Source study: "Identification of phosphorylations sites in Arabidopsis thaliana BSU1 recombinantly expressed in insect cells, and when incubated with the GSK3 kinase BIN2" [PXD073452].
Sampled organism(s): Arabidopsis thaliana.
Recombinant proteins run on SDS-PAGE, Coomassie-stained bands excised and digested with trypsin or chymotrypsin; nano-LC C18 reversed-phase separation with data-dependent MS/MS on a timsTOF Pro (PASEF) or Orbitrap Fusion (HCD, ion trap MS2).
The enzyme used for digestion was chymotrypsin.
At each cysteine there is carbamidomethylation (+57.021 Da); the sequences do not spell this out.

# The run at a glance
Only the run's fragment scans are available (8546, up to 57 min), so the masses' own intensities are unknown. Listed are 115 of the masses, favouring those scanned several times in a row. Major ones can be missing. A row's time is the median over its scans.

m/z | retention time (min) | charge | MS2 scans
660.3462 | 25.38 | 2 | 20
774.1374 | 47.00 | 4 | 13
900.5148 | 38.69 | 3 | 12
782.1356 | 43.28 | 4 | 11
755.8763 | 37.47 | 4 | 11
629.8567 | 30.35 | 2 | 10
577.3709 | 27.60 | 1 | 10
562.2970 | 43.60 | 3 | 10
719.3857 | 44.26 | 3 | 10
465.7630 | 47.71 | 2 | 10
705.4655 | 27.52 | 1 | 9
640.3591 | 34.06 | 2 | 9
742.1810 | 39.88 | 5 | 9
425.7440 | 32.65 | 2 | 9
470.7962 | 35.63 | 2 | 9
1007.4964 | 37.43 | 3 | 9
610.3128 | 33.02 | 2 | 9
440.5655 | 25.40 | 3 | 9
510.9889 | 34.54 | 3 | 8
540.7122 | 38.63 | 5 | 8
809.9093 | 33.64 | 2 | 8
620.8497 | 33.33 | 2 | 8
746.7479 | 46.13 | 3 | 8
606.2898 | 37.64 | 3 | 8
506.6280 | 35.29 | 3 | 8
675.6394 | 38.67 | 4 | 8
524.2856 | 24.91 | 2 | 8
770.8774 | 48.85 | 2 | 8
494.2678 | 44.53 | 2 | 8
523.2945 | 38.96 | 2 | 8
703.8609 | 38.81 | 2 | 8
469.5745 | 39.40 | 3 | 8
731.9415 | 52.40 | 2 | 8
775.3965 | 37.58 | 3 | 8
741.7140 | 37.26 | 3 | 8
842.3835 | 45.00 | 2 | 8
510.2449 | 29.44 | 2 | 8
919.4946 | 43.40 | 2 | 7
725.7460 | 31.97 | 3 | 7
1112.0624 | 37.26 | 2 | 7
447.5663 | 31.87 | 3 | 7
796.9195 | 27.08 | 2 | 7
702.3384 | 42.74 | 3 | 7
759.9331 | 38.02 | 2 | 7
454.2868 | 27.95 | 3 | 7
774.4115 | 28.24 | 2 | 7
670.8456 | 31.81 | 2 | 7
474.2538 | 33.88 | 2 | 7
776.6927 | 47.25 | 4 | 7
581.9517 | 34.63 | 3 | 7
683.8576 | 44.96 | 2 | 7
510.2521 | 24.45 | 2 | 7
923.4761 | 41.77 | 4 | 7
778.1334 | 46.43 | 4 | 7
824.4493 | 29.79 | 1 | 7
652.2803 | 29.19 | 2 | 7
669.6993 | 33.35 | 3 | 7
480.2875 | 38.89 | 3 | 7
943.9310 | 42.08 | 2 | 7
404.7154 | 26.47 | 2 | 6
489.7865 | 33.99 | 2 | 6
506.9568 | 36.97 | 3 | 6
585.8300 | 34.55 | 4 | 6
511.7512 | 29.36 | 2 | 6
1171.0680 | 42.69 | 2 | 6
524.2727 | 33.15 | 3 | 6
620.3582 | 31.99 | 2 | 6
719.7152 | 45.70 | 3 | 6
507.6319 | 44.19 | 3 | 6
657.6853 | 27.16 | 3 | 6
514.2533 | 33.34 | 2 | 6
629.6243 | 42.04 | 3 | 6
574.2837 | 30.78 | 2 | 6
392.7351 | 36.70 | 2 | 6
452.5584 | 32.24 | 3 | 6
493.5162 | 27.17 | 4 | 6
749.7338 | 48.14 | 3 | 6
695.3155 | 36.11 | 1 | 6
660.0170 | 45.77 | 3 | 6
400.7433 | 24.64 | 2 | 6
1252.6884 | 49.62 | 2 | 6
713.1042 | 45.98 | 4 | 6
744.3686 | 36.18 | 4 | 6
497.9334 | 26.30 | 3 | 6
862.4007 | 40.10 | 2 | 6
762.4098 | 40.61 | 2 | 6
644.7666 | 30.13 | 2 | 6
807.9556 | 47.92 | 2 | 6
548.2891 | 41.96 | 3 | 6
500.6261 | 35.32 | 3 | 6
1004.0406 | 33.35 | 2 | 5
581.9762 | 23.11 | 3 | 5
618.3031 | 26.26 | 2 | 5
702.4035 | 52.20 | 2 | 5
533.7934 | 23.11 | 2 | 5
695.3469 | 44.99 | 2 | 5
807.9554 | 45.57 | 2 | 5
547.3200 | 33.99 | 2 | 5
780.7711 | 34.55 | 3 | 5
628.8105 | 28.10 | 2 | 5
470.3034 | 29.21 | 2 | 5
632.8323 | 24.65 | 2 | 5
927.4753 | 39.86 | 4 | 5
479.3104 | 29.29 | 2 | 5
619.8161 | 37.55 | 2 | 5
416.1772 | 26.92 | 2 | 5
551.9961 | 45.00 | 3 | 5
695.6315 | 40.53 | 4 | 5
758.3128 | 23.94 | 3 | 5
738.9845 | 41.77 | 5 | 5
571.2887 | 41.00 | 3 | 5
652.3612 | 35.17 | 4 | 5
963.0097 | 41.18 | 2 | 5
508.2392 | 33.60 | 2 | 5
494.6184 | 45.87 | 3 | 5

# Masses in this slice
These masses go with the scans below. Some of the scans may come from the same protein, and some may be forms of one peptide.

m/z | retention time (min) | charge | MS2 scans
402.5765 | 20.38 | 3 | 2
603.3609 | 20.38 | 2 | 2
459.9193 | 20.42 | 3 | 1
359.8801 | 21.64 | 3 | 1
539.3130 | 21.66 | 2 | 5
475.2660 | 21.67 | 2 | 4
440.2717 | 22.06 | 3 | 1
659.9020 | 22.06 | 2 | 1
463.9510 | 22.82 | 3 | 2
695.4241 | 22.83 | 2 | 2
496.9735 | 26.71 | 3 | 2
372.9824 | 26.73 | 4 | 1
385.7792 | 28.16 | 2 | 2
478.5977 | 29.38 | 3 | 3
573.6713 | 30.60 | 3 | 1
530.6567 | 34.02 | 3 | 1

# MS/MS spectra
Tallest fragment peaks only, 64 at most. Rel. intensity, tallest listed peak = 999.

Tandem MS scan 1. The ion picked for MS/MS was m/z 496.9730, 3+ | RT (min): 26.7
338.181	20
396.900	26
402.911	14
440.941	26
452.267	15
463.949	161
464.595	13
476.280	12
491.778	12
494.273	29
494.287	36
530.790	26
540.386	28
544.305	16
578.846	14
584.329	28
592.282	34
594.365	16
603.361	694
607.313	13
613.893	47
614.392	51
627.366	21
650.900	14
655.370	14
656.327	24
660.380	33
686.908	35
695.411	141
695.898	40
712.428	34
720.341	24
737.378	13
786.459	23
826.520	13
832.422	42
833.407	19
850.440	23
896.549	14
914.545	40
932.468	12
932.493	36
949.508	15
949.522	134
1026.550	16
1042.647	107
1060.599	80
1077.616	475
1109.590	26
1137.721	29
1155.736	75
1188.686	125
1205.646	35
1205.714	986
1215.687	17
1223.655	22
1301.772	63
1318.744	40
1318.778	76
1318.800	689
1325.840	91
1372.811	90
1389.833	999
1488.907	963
Identified fragments: y2 at 338.18, y11+++ at 463.95, y3 at 494.29, y8-NH3++ at 530.79, b5 at 540.39, y4-NH3 at 592.28, y9++ at 603.36, y10-H2O++ at 650.90, y11-NH3++ at 686.91, y11++ at 695.41, y5-NH3 at 720.34, y5 at 737.38, y6 at 850.44, y7-NH3 at 932.49, y7 at 949.52, y8-NH3 at 1060.60, y8 at 1077.62, y9-NH3 at 1188.69, y9 at 1205.71, y10-NH3 at 1301.77, y10 at 1318.80, y11-NH3 at 1372.81, y11 at 1389.83, p at 1488.91
Suggested sequence: VAIKKVLQDRRY
Confidence in the match: very high, 99%
Source protein: Shaggy-related protein kinase eta (ASK7, Q39011) (or a close relative)

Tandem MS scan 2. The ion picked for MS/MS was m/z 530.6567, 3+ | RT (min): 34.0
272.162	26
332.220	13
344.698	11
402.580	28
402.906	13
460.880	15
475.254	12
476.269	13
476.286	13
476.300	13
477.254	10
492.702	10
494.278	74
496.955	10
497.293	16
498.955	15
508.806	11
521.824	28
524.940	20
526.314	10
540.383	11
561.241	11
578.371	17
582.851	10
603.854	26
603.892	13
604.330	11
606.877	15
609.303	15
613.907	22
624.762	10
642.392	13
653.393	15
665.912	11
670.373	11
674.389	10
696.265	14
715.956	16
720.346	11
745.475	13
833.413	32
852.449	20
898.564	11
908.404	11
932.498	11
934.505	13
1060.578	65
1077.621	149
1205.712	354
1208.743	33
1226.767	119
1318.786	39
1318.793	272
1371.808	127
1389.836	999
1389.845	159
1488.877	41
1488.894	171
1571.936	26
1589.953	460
Relative to scan 1, this peptide measures about 101.05 Da heavier. Shared peaks include that scan's y3, y8, y9, y10 and y11.
Identified fragments: b3 at 272.16, y3-H2O at 476.27, y3-NH3 at 477.25, y3 at 494.28, y4 at 609.30, y5-NH3 at 720.35, y6-NH3 at 833.41, y7-NH3 at 932.50, y8-NH3 at 1060.58, y8 at 1077.62, y9 at 1205.71, y10 at 1318.79, y11-H2O at 1371.81, y11 at 1389.84, y12 at 1488.89, p at 1589.95
Suggested sequence: TVAIKKVLQDRRY
Confidence in the match: very high, 99%
Source protein: Shaggy-related protein kinase eta (ASK7, Q39011) (or a close relative)

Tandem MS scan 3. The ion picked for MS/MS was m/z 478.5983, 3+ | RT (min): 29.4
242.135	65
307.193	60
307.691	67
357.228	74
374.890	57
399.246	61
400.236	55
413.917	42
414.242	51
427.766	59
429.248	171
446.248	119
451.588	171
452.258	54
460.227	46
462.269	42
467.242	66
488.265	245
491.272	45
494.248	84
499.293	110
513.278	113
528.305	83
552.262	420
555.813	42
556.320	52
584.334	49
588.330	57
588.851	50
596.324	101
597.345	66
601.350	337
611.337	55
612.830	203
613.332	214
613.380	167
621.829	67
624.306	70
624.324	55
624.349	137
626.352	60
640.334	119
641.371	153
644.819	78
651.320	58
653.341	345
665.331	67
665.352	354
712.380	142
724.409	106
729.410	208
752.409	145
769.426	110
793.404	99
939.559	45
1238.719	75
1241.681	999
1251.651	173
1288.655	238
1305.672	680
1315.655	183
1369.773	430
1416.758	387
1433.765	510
Identified fragments: b3 at 399.25, y4-CH4SO at 488.27, NREL internal at 513.28, y4 at 552.26, y9++ at 596.32, y5-CH4SO at 601.35, a5 at 613.38, b5-NH3 at 624.35, b5 at 641.37, y10++ at 653.34, y5 at 665.35, y6-CH4SO at 729.41, b6-NH3 at 752.41, b6 at 769.43, y6 at 793.40, y10-CH4SO at 1241.68, y10-NH3 at 1288.66, y10 at 1305.67, p at 1433.77
Suggested sequence: KNRELQLM(ox)RVM
Confidence in the match: low, 55%
Also possible: KNRELQLMRVM(ox) - low, 45%
Source protein: Shaggy-related protein kinase eta (ASK7, Q39011)

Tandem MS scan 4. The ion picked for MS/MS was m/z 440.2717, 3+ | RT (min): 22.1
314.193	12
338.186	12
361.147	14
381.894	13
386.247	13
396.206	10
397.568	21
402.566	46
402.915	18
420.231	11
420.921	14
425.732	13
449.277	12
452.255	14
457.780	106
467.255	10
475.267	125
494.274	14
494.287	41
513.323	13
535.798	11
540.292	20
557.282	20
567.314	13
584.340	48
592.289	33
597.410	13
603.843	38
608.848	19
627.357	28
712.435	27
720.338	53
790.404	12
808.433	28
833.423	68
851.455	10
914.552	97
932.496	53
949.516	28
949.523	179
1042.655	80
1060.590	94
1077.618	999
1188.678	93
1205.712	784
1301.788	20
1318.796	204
Against scan 1, this peptide measures about 170.10 Da lighter. Recurring here: scan 1's y2, y3, y7, y8 and y9.
Identified fragments: y2 at 338.19, y6++ at 425.73, y7++ at 475.27, y3 at 494.29, y4-NH3 at 592.29, y5-NH3 at 720.34, y6-NH3 at 833.42, y7-NH3 at 932.50, y7 at 949.52, y8-NH3 at 1060.59, y8 at 1077.62, y9-NH3 at 1188.68, y9 at 1205.71, p at 1318.80
Suggested sequence: IKKVLQDRRY
Confidence in the match: very high, 99%
Source protein: Shaggy-related protein kinase eta (ASK7, Q39011) (or a close relative)

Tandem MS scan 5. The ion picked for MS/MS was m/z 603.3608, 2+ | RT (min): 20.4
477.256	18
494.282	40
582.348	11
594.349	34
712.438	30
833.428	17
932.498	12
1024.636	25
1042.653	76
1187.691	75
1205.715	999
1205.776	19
Identified fragments: y3-NH3 at 477.26, y3 at 494.28, p-H2O++ at 594.35, b6 at 712.44, y6-NH3 at 833.43, y7-NH3 at 932.50, b8 at 1024.64, p at 1205.72
Suggested sequence: KKVLQDRRY
Confidence in the match: high, 90%
Source protein: Shaggy-related protein kinase eta (ASK7, Q39011) (or a close relative)

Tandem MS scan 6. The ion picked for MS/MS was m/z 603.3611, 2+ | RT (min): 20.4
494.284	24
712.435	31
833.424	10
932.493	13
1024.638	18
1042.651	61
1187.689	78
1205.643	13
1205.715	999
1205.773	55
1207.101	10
The same precursor as scan 5 and at about the same time. Recurring here: that scan's b6, b8 and y3.
Identified fragments: y3 at 494.28, b6 at 712.44, y6-NH3 at 833.42, y7-NH3 at 932.49, b8 at 1024.64, p at 1205.72
Suggested sequence: KKVLQDRRY
Confidence in the match: high, 85%
Source protein: Shaggy-related protein kinase eta (ASK7, Q39011) (or a close relative)

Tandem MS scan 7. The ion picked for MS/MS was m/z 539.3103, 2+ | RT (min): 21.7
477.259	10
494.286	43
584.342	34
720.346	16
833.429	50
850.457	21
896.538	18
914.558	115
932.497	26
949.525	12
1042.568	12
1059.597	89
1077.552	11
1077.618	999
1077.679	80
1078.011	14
Against scan 5, the neutral mass is about 128.10 Da lighter. The peaks in common include scan 5's y3. Shifted by that mass: scan 5's b6 to 584.34 (b5 here), b8 to 896.54 (b7 here).
Identified fragments: y3-NH3 at 477.26, y3 at 494.29, b5 at 584.34, y5-NH3 at 720.35, y6-NH3 at 833.43, y6 at 850.46, b7 at 896.54, y7-NH3 at 932.50, y7 at 949.53, p at 1077.62
Suggested sequence: KVLQDRRY
Confidence in the match: high, 90%
Source protein: Shaggy-related protein kinase eta (ASK7, Q39011) (or a close relative)

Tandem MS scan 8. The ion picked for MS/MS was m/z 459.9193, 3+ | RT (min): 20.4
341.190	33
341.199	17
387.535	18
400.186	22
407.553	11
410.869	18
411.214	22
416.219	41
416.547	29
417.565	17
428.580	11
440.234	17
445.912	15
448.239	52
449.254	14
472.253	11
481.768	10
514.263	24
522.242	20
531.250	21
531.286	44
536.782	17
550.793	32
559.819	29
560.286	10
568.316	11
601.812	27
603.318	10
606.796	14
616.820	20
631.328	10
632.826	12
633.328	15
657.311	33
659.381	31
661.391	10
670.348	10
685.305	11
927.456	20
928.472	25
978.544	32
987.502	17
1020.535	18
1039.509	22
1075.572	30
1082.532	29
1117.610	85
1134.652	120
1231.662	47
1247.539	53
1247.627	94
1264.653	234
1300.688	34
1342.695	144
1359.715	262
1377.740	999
Identified fragments: y4-NH3 at 514.26, y4 at 531.29, y9-NH3++ at 616.82, y5 at 659.38, y7 at 978.54, y8 at 1134.65, y9-H2O at 1231.66
Suggested sequence: QDRRYKNREL
Confidence in the match: high, 90%
Source protein: Shaggy-related protein kinase eta (ASK7, Q39011) (or a close relative)

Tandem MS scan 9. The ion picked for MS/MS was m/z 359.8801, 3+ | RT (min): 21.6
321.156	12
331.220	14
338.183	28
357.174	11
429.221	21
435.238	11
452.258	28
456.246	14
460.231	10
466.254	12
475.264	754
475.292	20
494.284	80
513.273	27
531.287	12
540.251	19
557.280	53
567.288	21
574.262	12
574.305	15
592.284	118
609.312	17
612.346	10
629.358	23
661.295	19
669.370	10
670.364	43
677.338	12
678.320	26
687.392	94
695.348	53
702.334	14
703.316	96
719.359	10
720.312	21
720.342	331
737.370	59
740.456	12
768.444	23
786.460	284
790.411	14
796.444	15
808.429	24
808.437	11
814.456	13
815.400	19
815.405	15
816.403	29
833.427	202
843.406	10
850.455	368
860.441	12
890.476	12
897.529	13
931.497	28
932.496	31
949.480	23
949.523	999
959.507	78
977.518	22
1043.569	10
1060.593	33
The same neutral mass as scan 7, in a different charge state and at about the same time. Recurring here: that scan's y3, y6 and y7.
Identified fragments: y2-NH3 at 321.16, y2 at 338.18, VLQD internal at 456.25, y7++ at 475.26, y3 at 494.28, y4-NH3 at 592.28, y4 at 609.31, y5-H2O at 719.36, y5-NH3 at 720.34, y5 at 737.37, y6-NH3 at 833.43, y6 at 850.46, y7-NH3 at 932.50, y7 at 949.52
Suggested sequence: KVLQDRRY
Confidence in the match: very high, 99%
Source protein: Shaggy-related protein kinase eta (ASK7, Q39011) (or a close relative)

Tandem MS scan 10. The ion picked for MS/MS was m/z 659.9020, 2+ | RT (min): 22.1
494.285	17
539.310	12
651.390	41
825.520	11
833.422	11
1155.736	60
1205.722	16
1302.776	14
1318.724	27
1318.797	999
Identified fragments: y3 at 494.29, y8++ at 539.31, p-NH3++ at 651.39, b7 at 825.52, y6-NH3 at 833.42, y9 at 1205.72, p at 1318.80
Suggested sequence: IKKVLQDRRY
Confidence in the match: high, 90%
Source protein: Shaggy-related protein kinase eta (ASK7, Q39011) (or a close relative)

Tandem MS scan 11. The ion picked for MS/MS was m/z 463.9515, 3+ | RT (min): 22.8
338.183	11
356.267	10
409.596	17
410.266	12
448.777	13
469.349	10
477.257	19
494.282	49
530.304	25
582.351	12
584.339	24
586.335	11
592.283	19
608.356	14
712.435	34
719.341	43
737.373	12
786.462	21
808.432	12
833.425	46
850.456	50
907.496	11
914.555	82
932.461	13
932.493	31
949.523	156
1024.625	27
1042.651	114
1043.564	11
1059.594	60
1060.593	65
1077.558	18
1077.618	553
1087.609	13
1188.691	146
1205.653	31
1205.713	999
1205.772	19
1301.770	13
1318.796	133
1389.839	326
Compared with scan 4, the neutral mass is about 71.04 Da heavier. Recurring here: scan 4's y2, y3, y7, y8 and y9.
Identified fragments: y2 at 338.18, KKV internal at 356.27, b8++ at 448.78, IKKV internal at 469.35, y3-NH3 at 477.26, y3 at 494.28, y8-H2O++ at 530.30, y4-NH3 at 592.28, y5 at 737.37, y6-NH3 at 833.43, y6 at 850.46, y7-NH3 at 932.49, y7 at 949.52, y8-NH3 at 1060.59, y8 at 1077.62, y9-NH3 at 1188.69, y9 at 1205.71, y10-NH3 at 1301.77, y10 at 1318.80, p at 1389.84
Suggested sequence: AIKKVLQDRRY
Confidence in the match: very high, 99%
Source protein: Shaggy-related protein kinase eta (ASK7, Q39011) (or a close relative)

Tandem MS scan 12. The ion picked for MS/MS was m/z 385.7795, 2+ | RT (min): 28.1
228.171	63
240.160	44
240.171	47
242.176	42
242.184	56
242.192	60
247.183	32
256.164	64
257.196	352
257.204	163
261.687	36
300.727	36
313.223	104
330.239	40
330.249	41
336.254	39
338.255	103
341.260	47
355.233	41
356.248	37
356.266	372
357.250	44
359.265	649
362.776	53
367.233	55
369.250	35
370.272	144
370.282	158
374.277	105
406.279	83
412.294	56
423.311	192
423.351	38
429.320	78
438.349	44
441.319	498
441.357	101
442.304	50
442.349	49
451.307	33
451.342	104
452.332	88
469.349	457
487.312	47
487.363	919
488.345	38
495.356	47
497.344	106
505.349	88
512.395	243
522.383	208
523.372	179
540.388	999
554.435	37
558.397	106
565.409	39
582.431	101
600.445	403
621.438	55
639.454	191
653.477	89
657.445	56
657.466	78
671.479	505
Compared with scan 1, the neutral mass is about 718.35 Da lighter. Recurring here: scan 1's b5. Moved by the same mass: scan 1's y8 to 359.27 (y3 here), y9 to 487.36 (y4 here), y10 to 600.45 (y5 here), y11 to 671.48 (y6 here).
Identified fragments: KV internal at 228.17, KK internal at 257.20, b5-H2O++ at 261.69, y5++ at 300.73, AIK internal at 313.22, KKV internal at 356.27, y3 at 359.27, IKK internal at 370.28, b4 at 412.29, AIKK internal at 441.32, y4-H2O at 469.35, y4 at 487.36, a5 at 512.40, b5-H2O at 522.38, b5 at 540.39, y5 at 600.45, b6-H2O at 621.44, b6 at 639.45, y6 at 671.48
Suggested sequence: VAIKKVL
Confidence in the match: very high, 99%
Source protein: Shaggy-related protein kinase eta (ASK7, Q39011) (or a close relative)

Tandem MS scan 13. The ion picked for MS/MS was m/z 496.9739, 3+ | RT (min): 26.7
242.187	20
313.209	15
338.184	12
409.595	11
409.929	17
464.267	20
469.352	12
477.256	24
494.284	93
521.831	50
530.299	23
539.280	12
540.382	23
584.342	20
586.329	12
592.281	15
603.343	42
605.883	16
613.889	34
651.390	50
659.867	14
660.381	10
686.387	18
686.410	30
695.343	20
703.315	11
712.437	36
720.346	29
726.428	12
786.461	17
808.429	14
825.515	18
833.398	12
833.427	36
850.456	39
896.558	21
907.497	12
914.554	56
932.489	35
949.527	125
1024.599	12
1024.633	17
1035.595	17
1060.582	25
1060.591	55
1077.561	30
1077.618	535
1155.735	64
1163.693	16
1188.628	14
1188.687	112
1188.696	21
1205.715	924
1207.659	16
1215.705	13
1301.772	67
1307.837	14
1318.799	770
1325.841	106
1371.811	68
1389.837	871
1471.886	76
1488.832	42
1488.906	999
The same precursor as scan 1 and at about the same time. Shared peaks include that scan's y2, y3, y6, y7, y8, y9, y10 and y11.
Identified fragments: IK internal at 242.19, RR internal at 313.21, y2 at 338.18, IKKV internal at 469.35, y3-NH3 at 477.26, y3 at 494.28, b5 at 540.38, y4-NH3 at 592.28, y10-NH3++ at 651.39, y11-H2O++ at 686.41, y5-NH3 at 720.35, y6-NH3 at 833.43, y6 at 850.46, y7-NH3 at 932.49, y7 at 949.53, y8-NH3 at 1060.59, y8 at 1077.62, y9-NH3 at 1188.69, y9 at 1205.72, y10-NH3 at 1301.77, b11 at 1307.84, y10 at 1318.80, y11-H2O at 1371.81, y11 at 1389.84, p at 1488.91
Suggested sequence: VAIKKVLQDRRY
Confidence in the match: very high, 99%
Source protein: Shaggy-related protein kinase eta (ASK7, Q39011) (or a close relative)

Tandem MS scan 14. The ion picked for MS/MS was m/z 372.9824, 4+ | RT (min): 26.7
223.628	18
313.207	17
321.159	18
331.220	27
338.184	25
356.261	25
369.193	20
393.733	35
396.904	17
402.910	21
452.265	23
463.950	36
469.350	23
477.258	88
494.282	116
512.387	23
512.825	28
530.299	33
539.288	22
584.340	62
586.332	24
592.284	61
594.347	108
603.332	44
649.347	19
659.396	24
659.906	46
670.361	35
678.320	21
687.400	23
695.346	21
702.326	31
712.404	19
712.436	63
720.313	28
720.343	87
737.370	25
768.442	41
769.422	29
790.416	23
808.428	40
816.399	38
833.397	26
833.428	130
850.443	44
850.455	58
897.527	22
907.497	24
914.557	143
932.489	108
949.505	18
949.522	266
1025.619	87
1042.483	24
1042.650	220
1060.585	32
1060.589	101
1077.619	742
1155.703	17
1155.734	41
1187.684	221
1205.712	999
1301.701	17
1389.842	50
The same neutral mass as scan 13, in a different charge state and at about the same time. Recurring here: that scan's y2, y3, y6, y7, y8, y9 and y11.
Identified fragments: y2-NH3 at 321.16, y2 at 338.18, y5++ at 369.19, y11+++ at 463.95, IKKV internal at 469.35, y3-NH3 at 477.26, y3 at 494.28, y4-NH3 at 592.28, y10++ at 659.91, y5-NH3 at 720.34, y5 at 737.37, y6-NH3 at 833.43, y6 at 850.46, y7-NH3 at 932.49, y7 at 949.52, y8-NH3 at 1060.59, y8 at 1077.62, y9 at 1205.71, y11 at 1389.84
Suggested sequence: VAIKKVLQDRRY
Confidence in the match: very high, 99%
Source protein: Shaggy-related protein kinase eta (ASK7, Q39011) (or a close relative)

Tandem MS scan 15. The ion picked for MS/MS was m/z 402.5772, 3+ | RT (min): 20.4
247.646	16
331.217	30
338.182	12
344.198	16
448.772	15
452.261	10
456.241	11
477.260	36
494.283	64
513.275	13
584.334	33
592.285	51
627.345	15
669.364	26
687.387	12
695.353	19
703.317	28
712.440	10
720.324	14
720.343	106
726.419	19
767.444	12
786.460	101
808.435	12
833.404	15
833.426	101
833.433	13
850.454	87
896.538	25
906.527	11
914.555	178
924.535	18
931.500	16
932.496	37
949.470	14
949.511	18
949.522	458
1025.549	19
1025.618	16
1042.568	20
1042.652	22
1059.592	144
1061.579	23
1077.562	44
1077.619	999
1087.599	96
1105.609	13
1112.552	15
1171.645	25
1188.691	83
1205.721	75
Relative to scan 4, this peptide measures about 113.08 Da lighter. Recurring here: scan 4's y2, y3, y7 and y8.
Identified fragments: y3++ at 247.65, y2 at 338.18, y3-NH3 at 477.26, y3 at 494.28, LQDR internal at 513.28, y4-NH3 at 592.29, b6 at 712.44, y5-NH3 at 720.34, y6-NH3 at 833.43, y6 at 850.45, y7-NH3 at 932.50, y7 at 949.52, y8 at 1077.62, p at 1205.72
Suggested sequence: KKVLQDRRY
Confidence in the match: very high, 99%
Source protein: Shaggy-related protein kinase eta (ASK7, Q39011) (or a close relative)

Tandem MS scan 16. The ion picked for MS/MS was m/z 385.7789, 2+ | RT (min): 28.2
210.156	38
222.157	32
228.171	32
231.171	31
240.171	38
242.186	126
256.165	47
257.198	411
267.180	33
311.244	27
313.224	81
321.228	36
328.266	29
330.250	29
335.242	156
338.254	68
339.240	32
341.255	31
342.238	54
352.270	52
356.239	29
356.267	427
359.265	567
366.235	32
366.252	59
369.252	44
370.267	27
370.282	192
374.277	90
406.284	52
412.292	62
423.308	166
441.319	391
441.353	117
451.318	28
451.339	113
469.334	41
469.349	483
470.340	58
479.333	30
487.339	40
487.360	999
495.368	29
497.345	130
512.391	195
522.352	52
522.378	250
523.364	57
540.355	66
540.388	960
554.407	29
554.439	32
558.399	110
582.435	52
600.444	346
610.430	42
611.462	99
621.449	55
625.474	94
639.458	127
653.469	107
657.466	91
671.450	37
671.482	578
Same precursor as scan 12 and at about the same time. Recurring here: scan 12's b4, b5, b6, y3, y4, y5 and y6.
Identified fragments: KV internal at 228.17, y2 at 231.17, IK internal at 242.19, KK internal at 257.20, AIK internal at 313.22, y3-H2O at 341.26, y3-NH3 at 342.24, KKV internal at 356.27, y3 at 359.27, IKK internal at 370.28, b4 at 412.29, AIKK internal at 441.32, y4-H2O at 469.35, y4 at 487.36, a5 at 512.39, b5-H2O at 522.38, b5-NH3 at 523.36, b5 at 540.39, y5 at 600.44, a6 at 611.46, b6-H2O at 621.45, b6 at 639.46, y6 at 671.48
Suggested sequence: VAIKKVL
Confidence in the match: very high, 99%
Source protein: Shaggy-related protein kinase eta (ASK7, Q39011) (or a close relative)

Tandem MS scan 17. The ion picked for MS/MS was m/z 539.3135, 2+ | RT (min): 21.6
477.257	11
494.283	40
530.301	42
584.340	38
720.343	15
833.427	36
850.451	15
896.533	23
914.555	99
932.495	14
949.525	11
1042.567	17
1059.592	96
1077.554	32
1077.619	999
The same neutral mass as scan 9, at another charge and at about the same time. Recurring here: that scan's y3, y6 and y7.
Identified fragments: y3-NH3 at 477.26, y3 at 494.28, p-H2O++ at 530.30, b5 at 584.34, y5-NH3 at 720.34, y6-NH3 at 833.43, y6 at 850.45, b7 at 896.53, y7-NH3 at 932.50, y7 at 949.53, p at 1077.62
Suggested sequence: KVLQDRRY
Confidence in the match: very high, 99%
Source protein: Shaggy-related protein kinase eta (ASK7, Q39011) (or a close relative)

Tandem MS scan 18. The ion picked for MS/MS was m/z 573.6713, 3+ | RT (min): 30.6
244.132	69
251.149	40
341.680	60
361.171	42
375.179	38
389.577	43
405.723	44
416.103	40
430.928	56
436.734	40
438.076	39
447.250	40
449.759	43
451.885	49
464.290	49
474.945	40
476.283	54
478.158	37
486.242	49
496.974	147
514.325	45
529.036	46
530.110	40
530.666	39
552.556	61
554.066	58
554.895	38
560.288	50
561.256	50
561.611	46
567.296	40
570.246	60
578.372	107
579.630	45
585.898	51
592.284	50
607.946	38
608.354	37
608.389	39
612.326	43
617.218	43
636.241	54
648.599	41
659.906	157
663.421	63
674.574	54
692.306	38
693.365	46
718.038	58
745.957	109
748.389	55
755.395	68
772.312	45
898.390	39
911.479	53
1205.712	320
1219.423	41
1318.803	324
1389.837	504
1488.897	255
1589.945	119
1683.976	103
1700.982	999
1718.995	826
Against scan 2, the neutral mass is about 129.04 Da heavier. Recurring here: scan 2's y9, y10, y11 and y12.
Identified fragments: y12+++ at 496.97, y4-NH3 at 592.28, y10++ at 659.91, y9 at 1205.71, y10 at 1318.80, y11 at 1389.84, y12 at 1488.90, y13 at 1589.95, p at 1719.00
Suggested sequence: ETVAIKKVLQDRRY
Confidence in the match: high, 90%
Source protein: Shaggy-related protein kinase eta (ASK7, Q39011) (or a close relative)

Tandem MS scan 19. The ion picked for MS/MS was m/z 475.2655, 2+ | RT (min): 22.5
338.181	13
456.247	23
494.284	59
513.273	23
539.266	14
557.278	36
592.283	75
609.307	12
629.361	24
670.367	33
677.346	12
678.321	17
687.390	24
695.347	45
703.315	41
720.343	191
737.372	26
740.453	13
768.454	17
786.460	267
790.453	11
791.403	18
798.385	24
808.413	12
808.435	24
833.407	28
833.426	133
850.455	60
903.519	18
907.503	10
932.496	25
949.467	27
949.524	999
Against scan 7, this peptide measures about 128.09 Da lighter. Shared peaks include scan 7's y3 and y6. Shifted by that mass: that scan's b5 to 456.25 (b4 here), b7 to 768.45 (b6 here).
Identified fragments: y2 at 338.18, b4 at 456.25, y3 at 494.28, y4-NH3 at 592.28, y4 at 609.31, y5-NH3 at 720.34, y5 at 737.37, a6 at 740.45, b6 at 768.45, y6-NH3 at 833.43, y6 at 850.46, p at 949.52
Suggested sequence: VLQDRRY
Confidence in the match: very high, 99%
Source protein: Shaggy-related protein kinase eta (ASK7, Q39011) (or a close relative)

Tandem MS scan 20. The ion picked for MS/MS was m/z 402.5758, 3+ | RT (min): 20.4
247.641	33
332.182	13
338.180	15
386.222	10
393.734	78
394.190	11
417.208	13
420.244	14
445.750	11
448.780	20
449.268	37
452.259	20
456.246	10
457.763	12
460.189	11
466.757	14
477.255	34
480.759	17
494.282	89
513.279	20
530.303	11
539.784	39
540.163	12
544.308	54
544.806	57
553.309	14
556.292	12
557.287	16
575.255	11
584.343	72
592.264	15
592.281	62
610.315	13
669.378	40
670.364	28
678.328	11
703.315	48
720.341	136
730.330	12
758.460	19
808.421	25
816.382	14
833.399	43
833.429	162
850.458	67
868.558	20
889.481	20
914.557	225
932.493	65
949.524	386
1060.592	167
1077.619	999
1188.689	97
The same precursor as scan 15 and at about the same time. The peaks in common include scan 15's y2, y3, y3++, y6, y7 and y8.
Identified fragments: y3++ at 247.64, y2 at 338.18, VLQD internal at 456.25, y7-NH3++ at 466.76, y3-NH3 at 477.26, y3 at 494.28, LQDR internal at 513.28, y8-H2O++ at 530.30, QDRR internal at 556.29, y4-NH3 at 592.28, y5-NH3 at 720.34, y6-NH3 at 833.43, y6 at 850.46, y7-NH3 at 932.49, y7 at 949.52, y8-NH3 at 1060.59, y8 at 1077.62
Suggested sequence: KKVLQDRRY
Confidence in the match: very high, 99%
Source protein: Shaggy-related protein kinase eta (ASK7, Q39011) (or a close relative)

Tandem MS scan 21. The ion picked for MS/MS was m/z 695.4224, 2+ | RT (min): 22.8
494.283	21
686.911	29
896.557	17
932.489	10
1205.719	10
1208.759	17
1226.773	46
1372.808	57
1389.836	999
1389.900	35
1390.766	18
Compared with scan 10, this peptide measures about 71.04 Da heavier. The peaks in common include that scan's y3 and y9. Shifted by that mass: scan 10's b7 to 896.56 (b8 here).
Identified fragments: y3 at 494.28, p-NH3++ at 686.91, b8 at 896.56, y7-NH3 at 932.49, y9 at 1205.72, b10 at 1208.76, p at 1389.84
Suggested sequence: AIKKVLQDRRY
Confidence in the match: high, 90%
Source protein: Shaggy-related protein kinase eta (ASK7, Q39011) (or a close relative)

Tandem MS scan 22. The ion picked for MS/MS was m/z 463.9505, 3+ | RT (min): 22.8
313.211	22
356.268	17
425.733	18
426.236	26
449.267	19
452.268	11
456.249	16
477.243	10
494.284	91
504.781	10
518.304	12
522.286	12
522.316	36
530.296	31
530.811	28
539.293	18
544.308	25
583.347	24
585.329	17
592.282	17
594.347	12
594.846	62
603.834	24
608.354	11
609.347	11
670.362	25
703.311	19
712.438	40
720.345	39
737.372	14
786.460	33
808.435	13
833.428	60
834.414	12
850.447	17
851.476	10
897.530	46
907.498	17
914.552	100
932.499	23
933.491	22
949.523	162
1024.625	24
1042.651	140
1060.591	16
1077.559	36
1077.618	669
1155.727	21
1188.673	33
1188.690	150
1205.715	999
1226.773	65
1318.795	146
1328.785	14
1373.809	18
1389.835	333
Same precursor as scan 11 and at about the same time. The peaks in common include that scan's y3, y5, y6, y7, y8, y9 and y10.
Identified fragments: RR internal at 313.21, KKV internal at 356.27, y6++ at 425.73, VLQD internal at 456.25, y3 at 494.28, y4-NH3 at 592.28, y9-NH3++ at 594.85, y5-NH3 at 720.35, y5 at 737.37, y6-NH3 at 833.43, y6 at 850.45, y7-NH3 at 932.50, y7 at 949.52, y8-NH3 at 1060.59, y8 at 1077.62, y9-NH3 at 1188.69, y9 at 1205.72, y10 at 1318.80, p at 1389.84
Suggested sequence: AIKKVLQDRRY
Confidence in the match: very high, 99%
Source protein: Shaggy-related protein kinase eta (ASK7, Q39011) (or a close relative)

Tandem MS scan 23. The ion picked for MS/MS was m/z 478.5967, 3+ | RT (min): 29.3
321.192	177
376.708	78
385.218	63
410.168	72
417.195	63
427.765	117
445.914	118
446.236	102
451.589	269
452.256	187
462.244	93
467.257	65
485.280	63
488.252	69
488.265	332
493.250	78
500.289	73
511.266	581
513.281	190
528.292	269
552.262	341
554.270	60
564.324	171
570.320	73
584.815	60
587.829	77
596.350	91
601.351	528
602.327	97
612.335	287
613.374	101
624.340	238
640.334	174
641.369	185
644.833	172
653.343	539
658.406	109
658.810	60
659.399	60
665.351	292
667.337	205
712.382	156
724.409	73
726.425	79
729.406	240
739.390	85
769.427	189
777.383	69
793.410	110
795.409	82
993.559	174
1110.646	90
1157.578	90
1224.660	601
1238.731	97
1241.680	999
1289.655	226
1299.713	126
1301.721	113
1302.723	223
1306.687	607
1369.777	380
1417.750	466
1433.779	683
Identified fragments: b5++ at 321.19, b6-NH3++ at 376.71, b6++ at 385.22, y4-CH4SO at 488.27, b4-NH3 at 511.27, NREL internal at 513.28, b4 at 528.29, y4 at 552.26, b9-NH3++ at 584.82, y5-CH4SO at 601.35, b5-NH3 at 624.34, b5 at 641.37, y10-NH3++ at 644.83, y10++ at 653.34, y5 at 665.35, y6-CH4SO at 729.41, b6 at 769.43, y6 at 793.41, y10-CH4SO at 1241.68, p at 1433.78
Suggested sequence: KNRELQLM(ox)RVM
Confidence in the match: low, 60%
Also possible: KNRELQLMRVM(ox) - very low, 35%
Source protein: Shaggy-related protein kinase eta (ASK7, Q39011)

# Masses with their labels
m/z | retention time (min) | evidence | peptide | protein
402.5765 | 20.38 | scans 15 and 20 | KKVLQDRRY | ASK7 (or a close relative)
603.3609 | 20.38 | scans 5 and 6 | KKVLQDRRY | ASK7 (or a close relative)
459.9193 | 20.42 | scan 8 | QDRRYKNREL | ASK7 (or a close relative)
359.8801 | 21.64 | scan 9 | KVLQDRRY | ASK7 (or a close relative)
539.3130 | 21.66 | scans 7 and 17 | KVLQDRRY | ASK7 (or a close relative)
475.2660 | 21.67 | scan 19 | VLQDRRY | ASK7 (or a close relative)
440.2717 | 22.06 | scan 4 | IKKVLQDRRY | ASK7 (or a close relative)
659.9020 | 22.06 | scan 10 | IKKVLQDRRY | ASK7 (or a close relative)
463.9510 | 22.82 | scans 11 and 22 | AIKKVLQDRRY | ASK7 (or a close relative)
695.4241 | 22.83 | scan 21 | AIKKVLQDRRY | ASK7 (or a close relative)
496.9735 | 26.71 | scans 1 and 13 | VAIKKVLQDRRY | ASK7 (or a close relative)
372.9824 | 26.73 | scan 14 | VAIKKVLQDRRY | ASK7 (or a close relative)
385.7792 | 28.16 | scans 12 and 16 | VAIKKVL | ASK7 (or a close relative)
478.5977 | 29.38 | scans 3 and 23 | KNRELQLM(ox)RVM (site uncertain) | ASK7
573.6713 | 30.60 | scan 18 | ETVAIKKVLQDRRY | ASK7 (or a close relative)
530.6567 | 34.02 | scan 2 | TVAIKKVLQDRRY | ASK7 (or a close relative)

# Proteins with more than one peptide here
- Scans 1, 2, 3, 4, 5, 6, 7, 8, 9, 10, 11, 12, 13, 14, 15, 16, 17, 18, 19, 20, 21, 22 and 23: 11 peptides of Shaggy-related protein kinase eta (ASK7, Q39011). These scans cover residues 64-88 of its 380 residues. 10 of the peptides could also come from a close relative.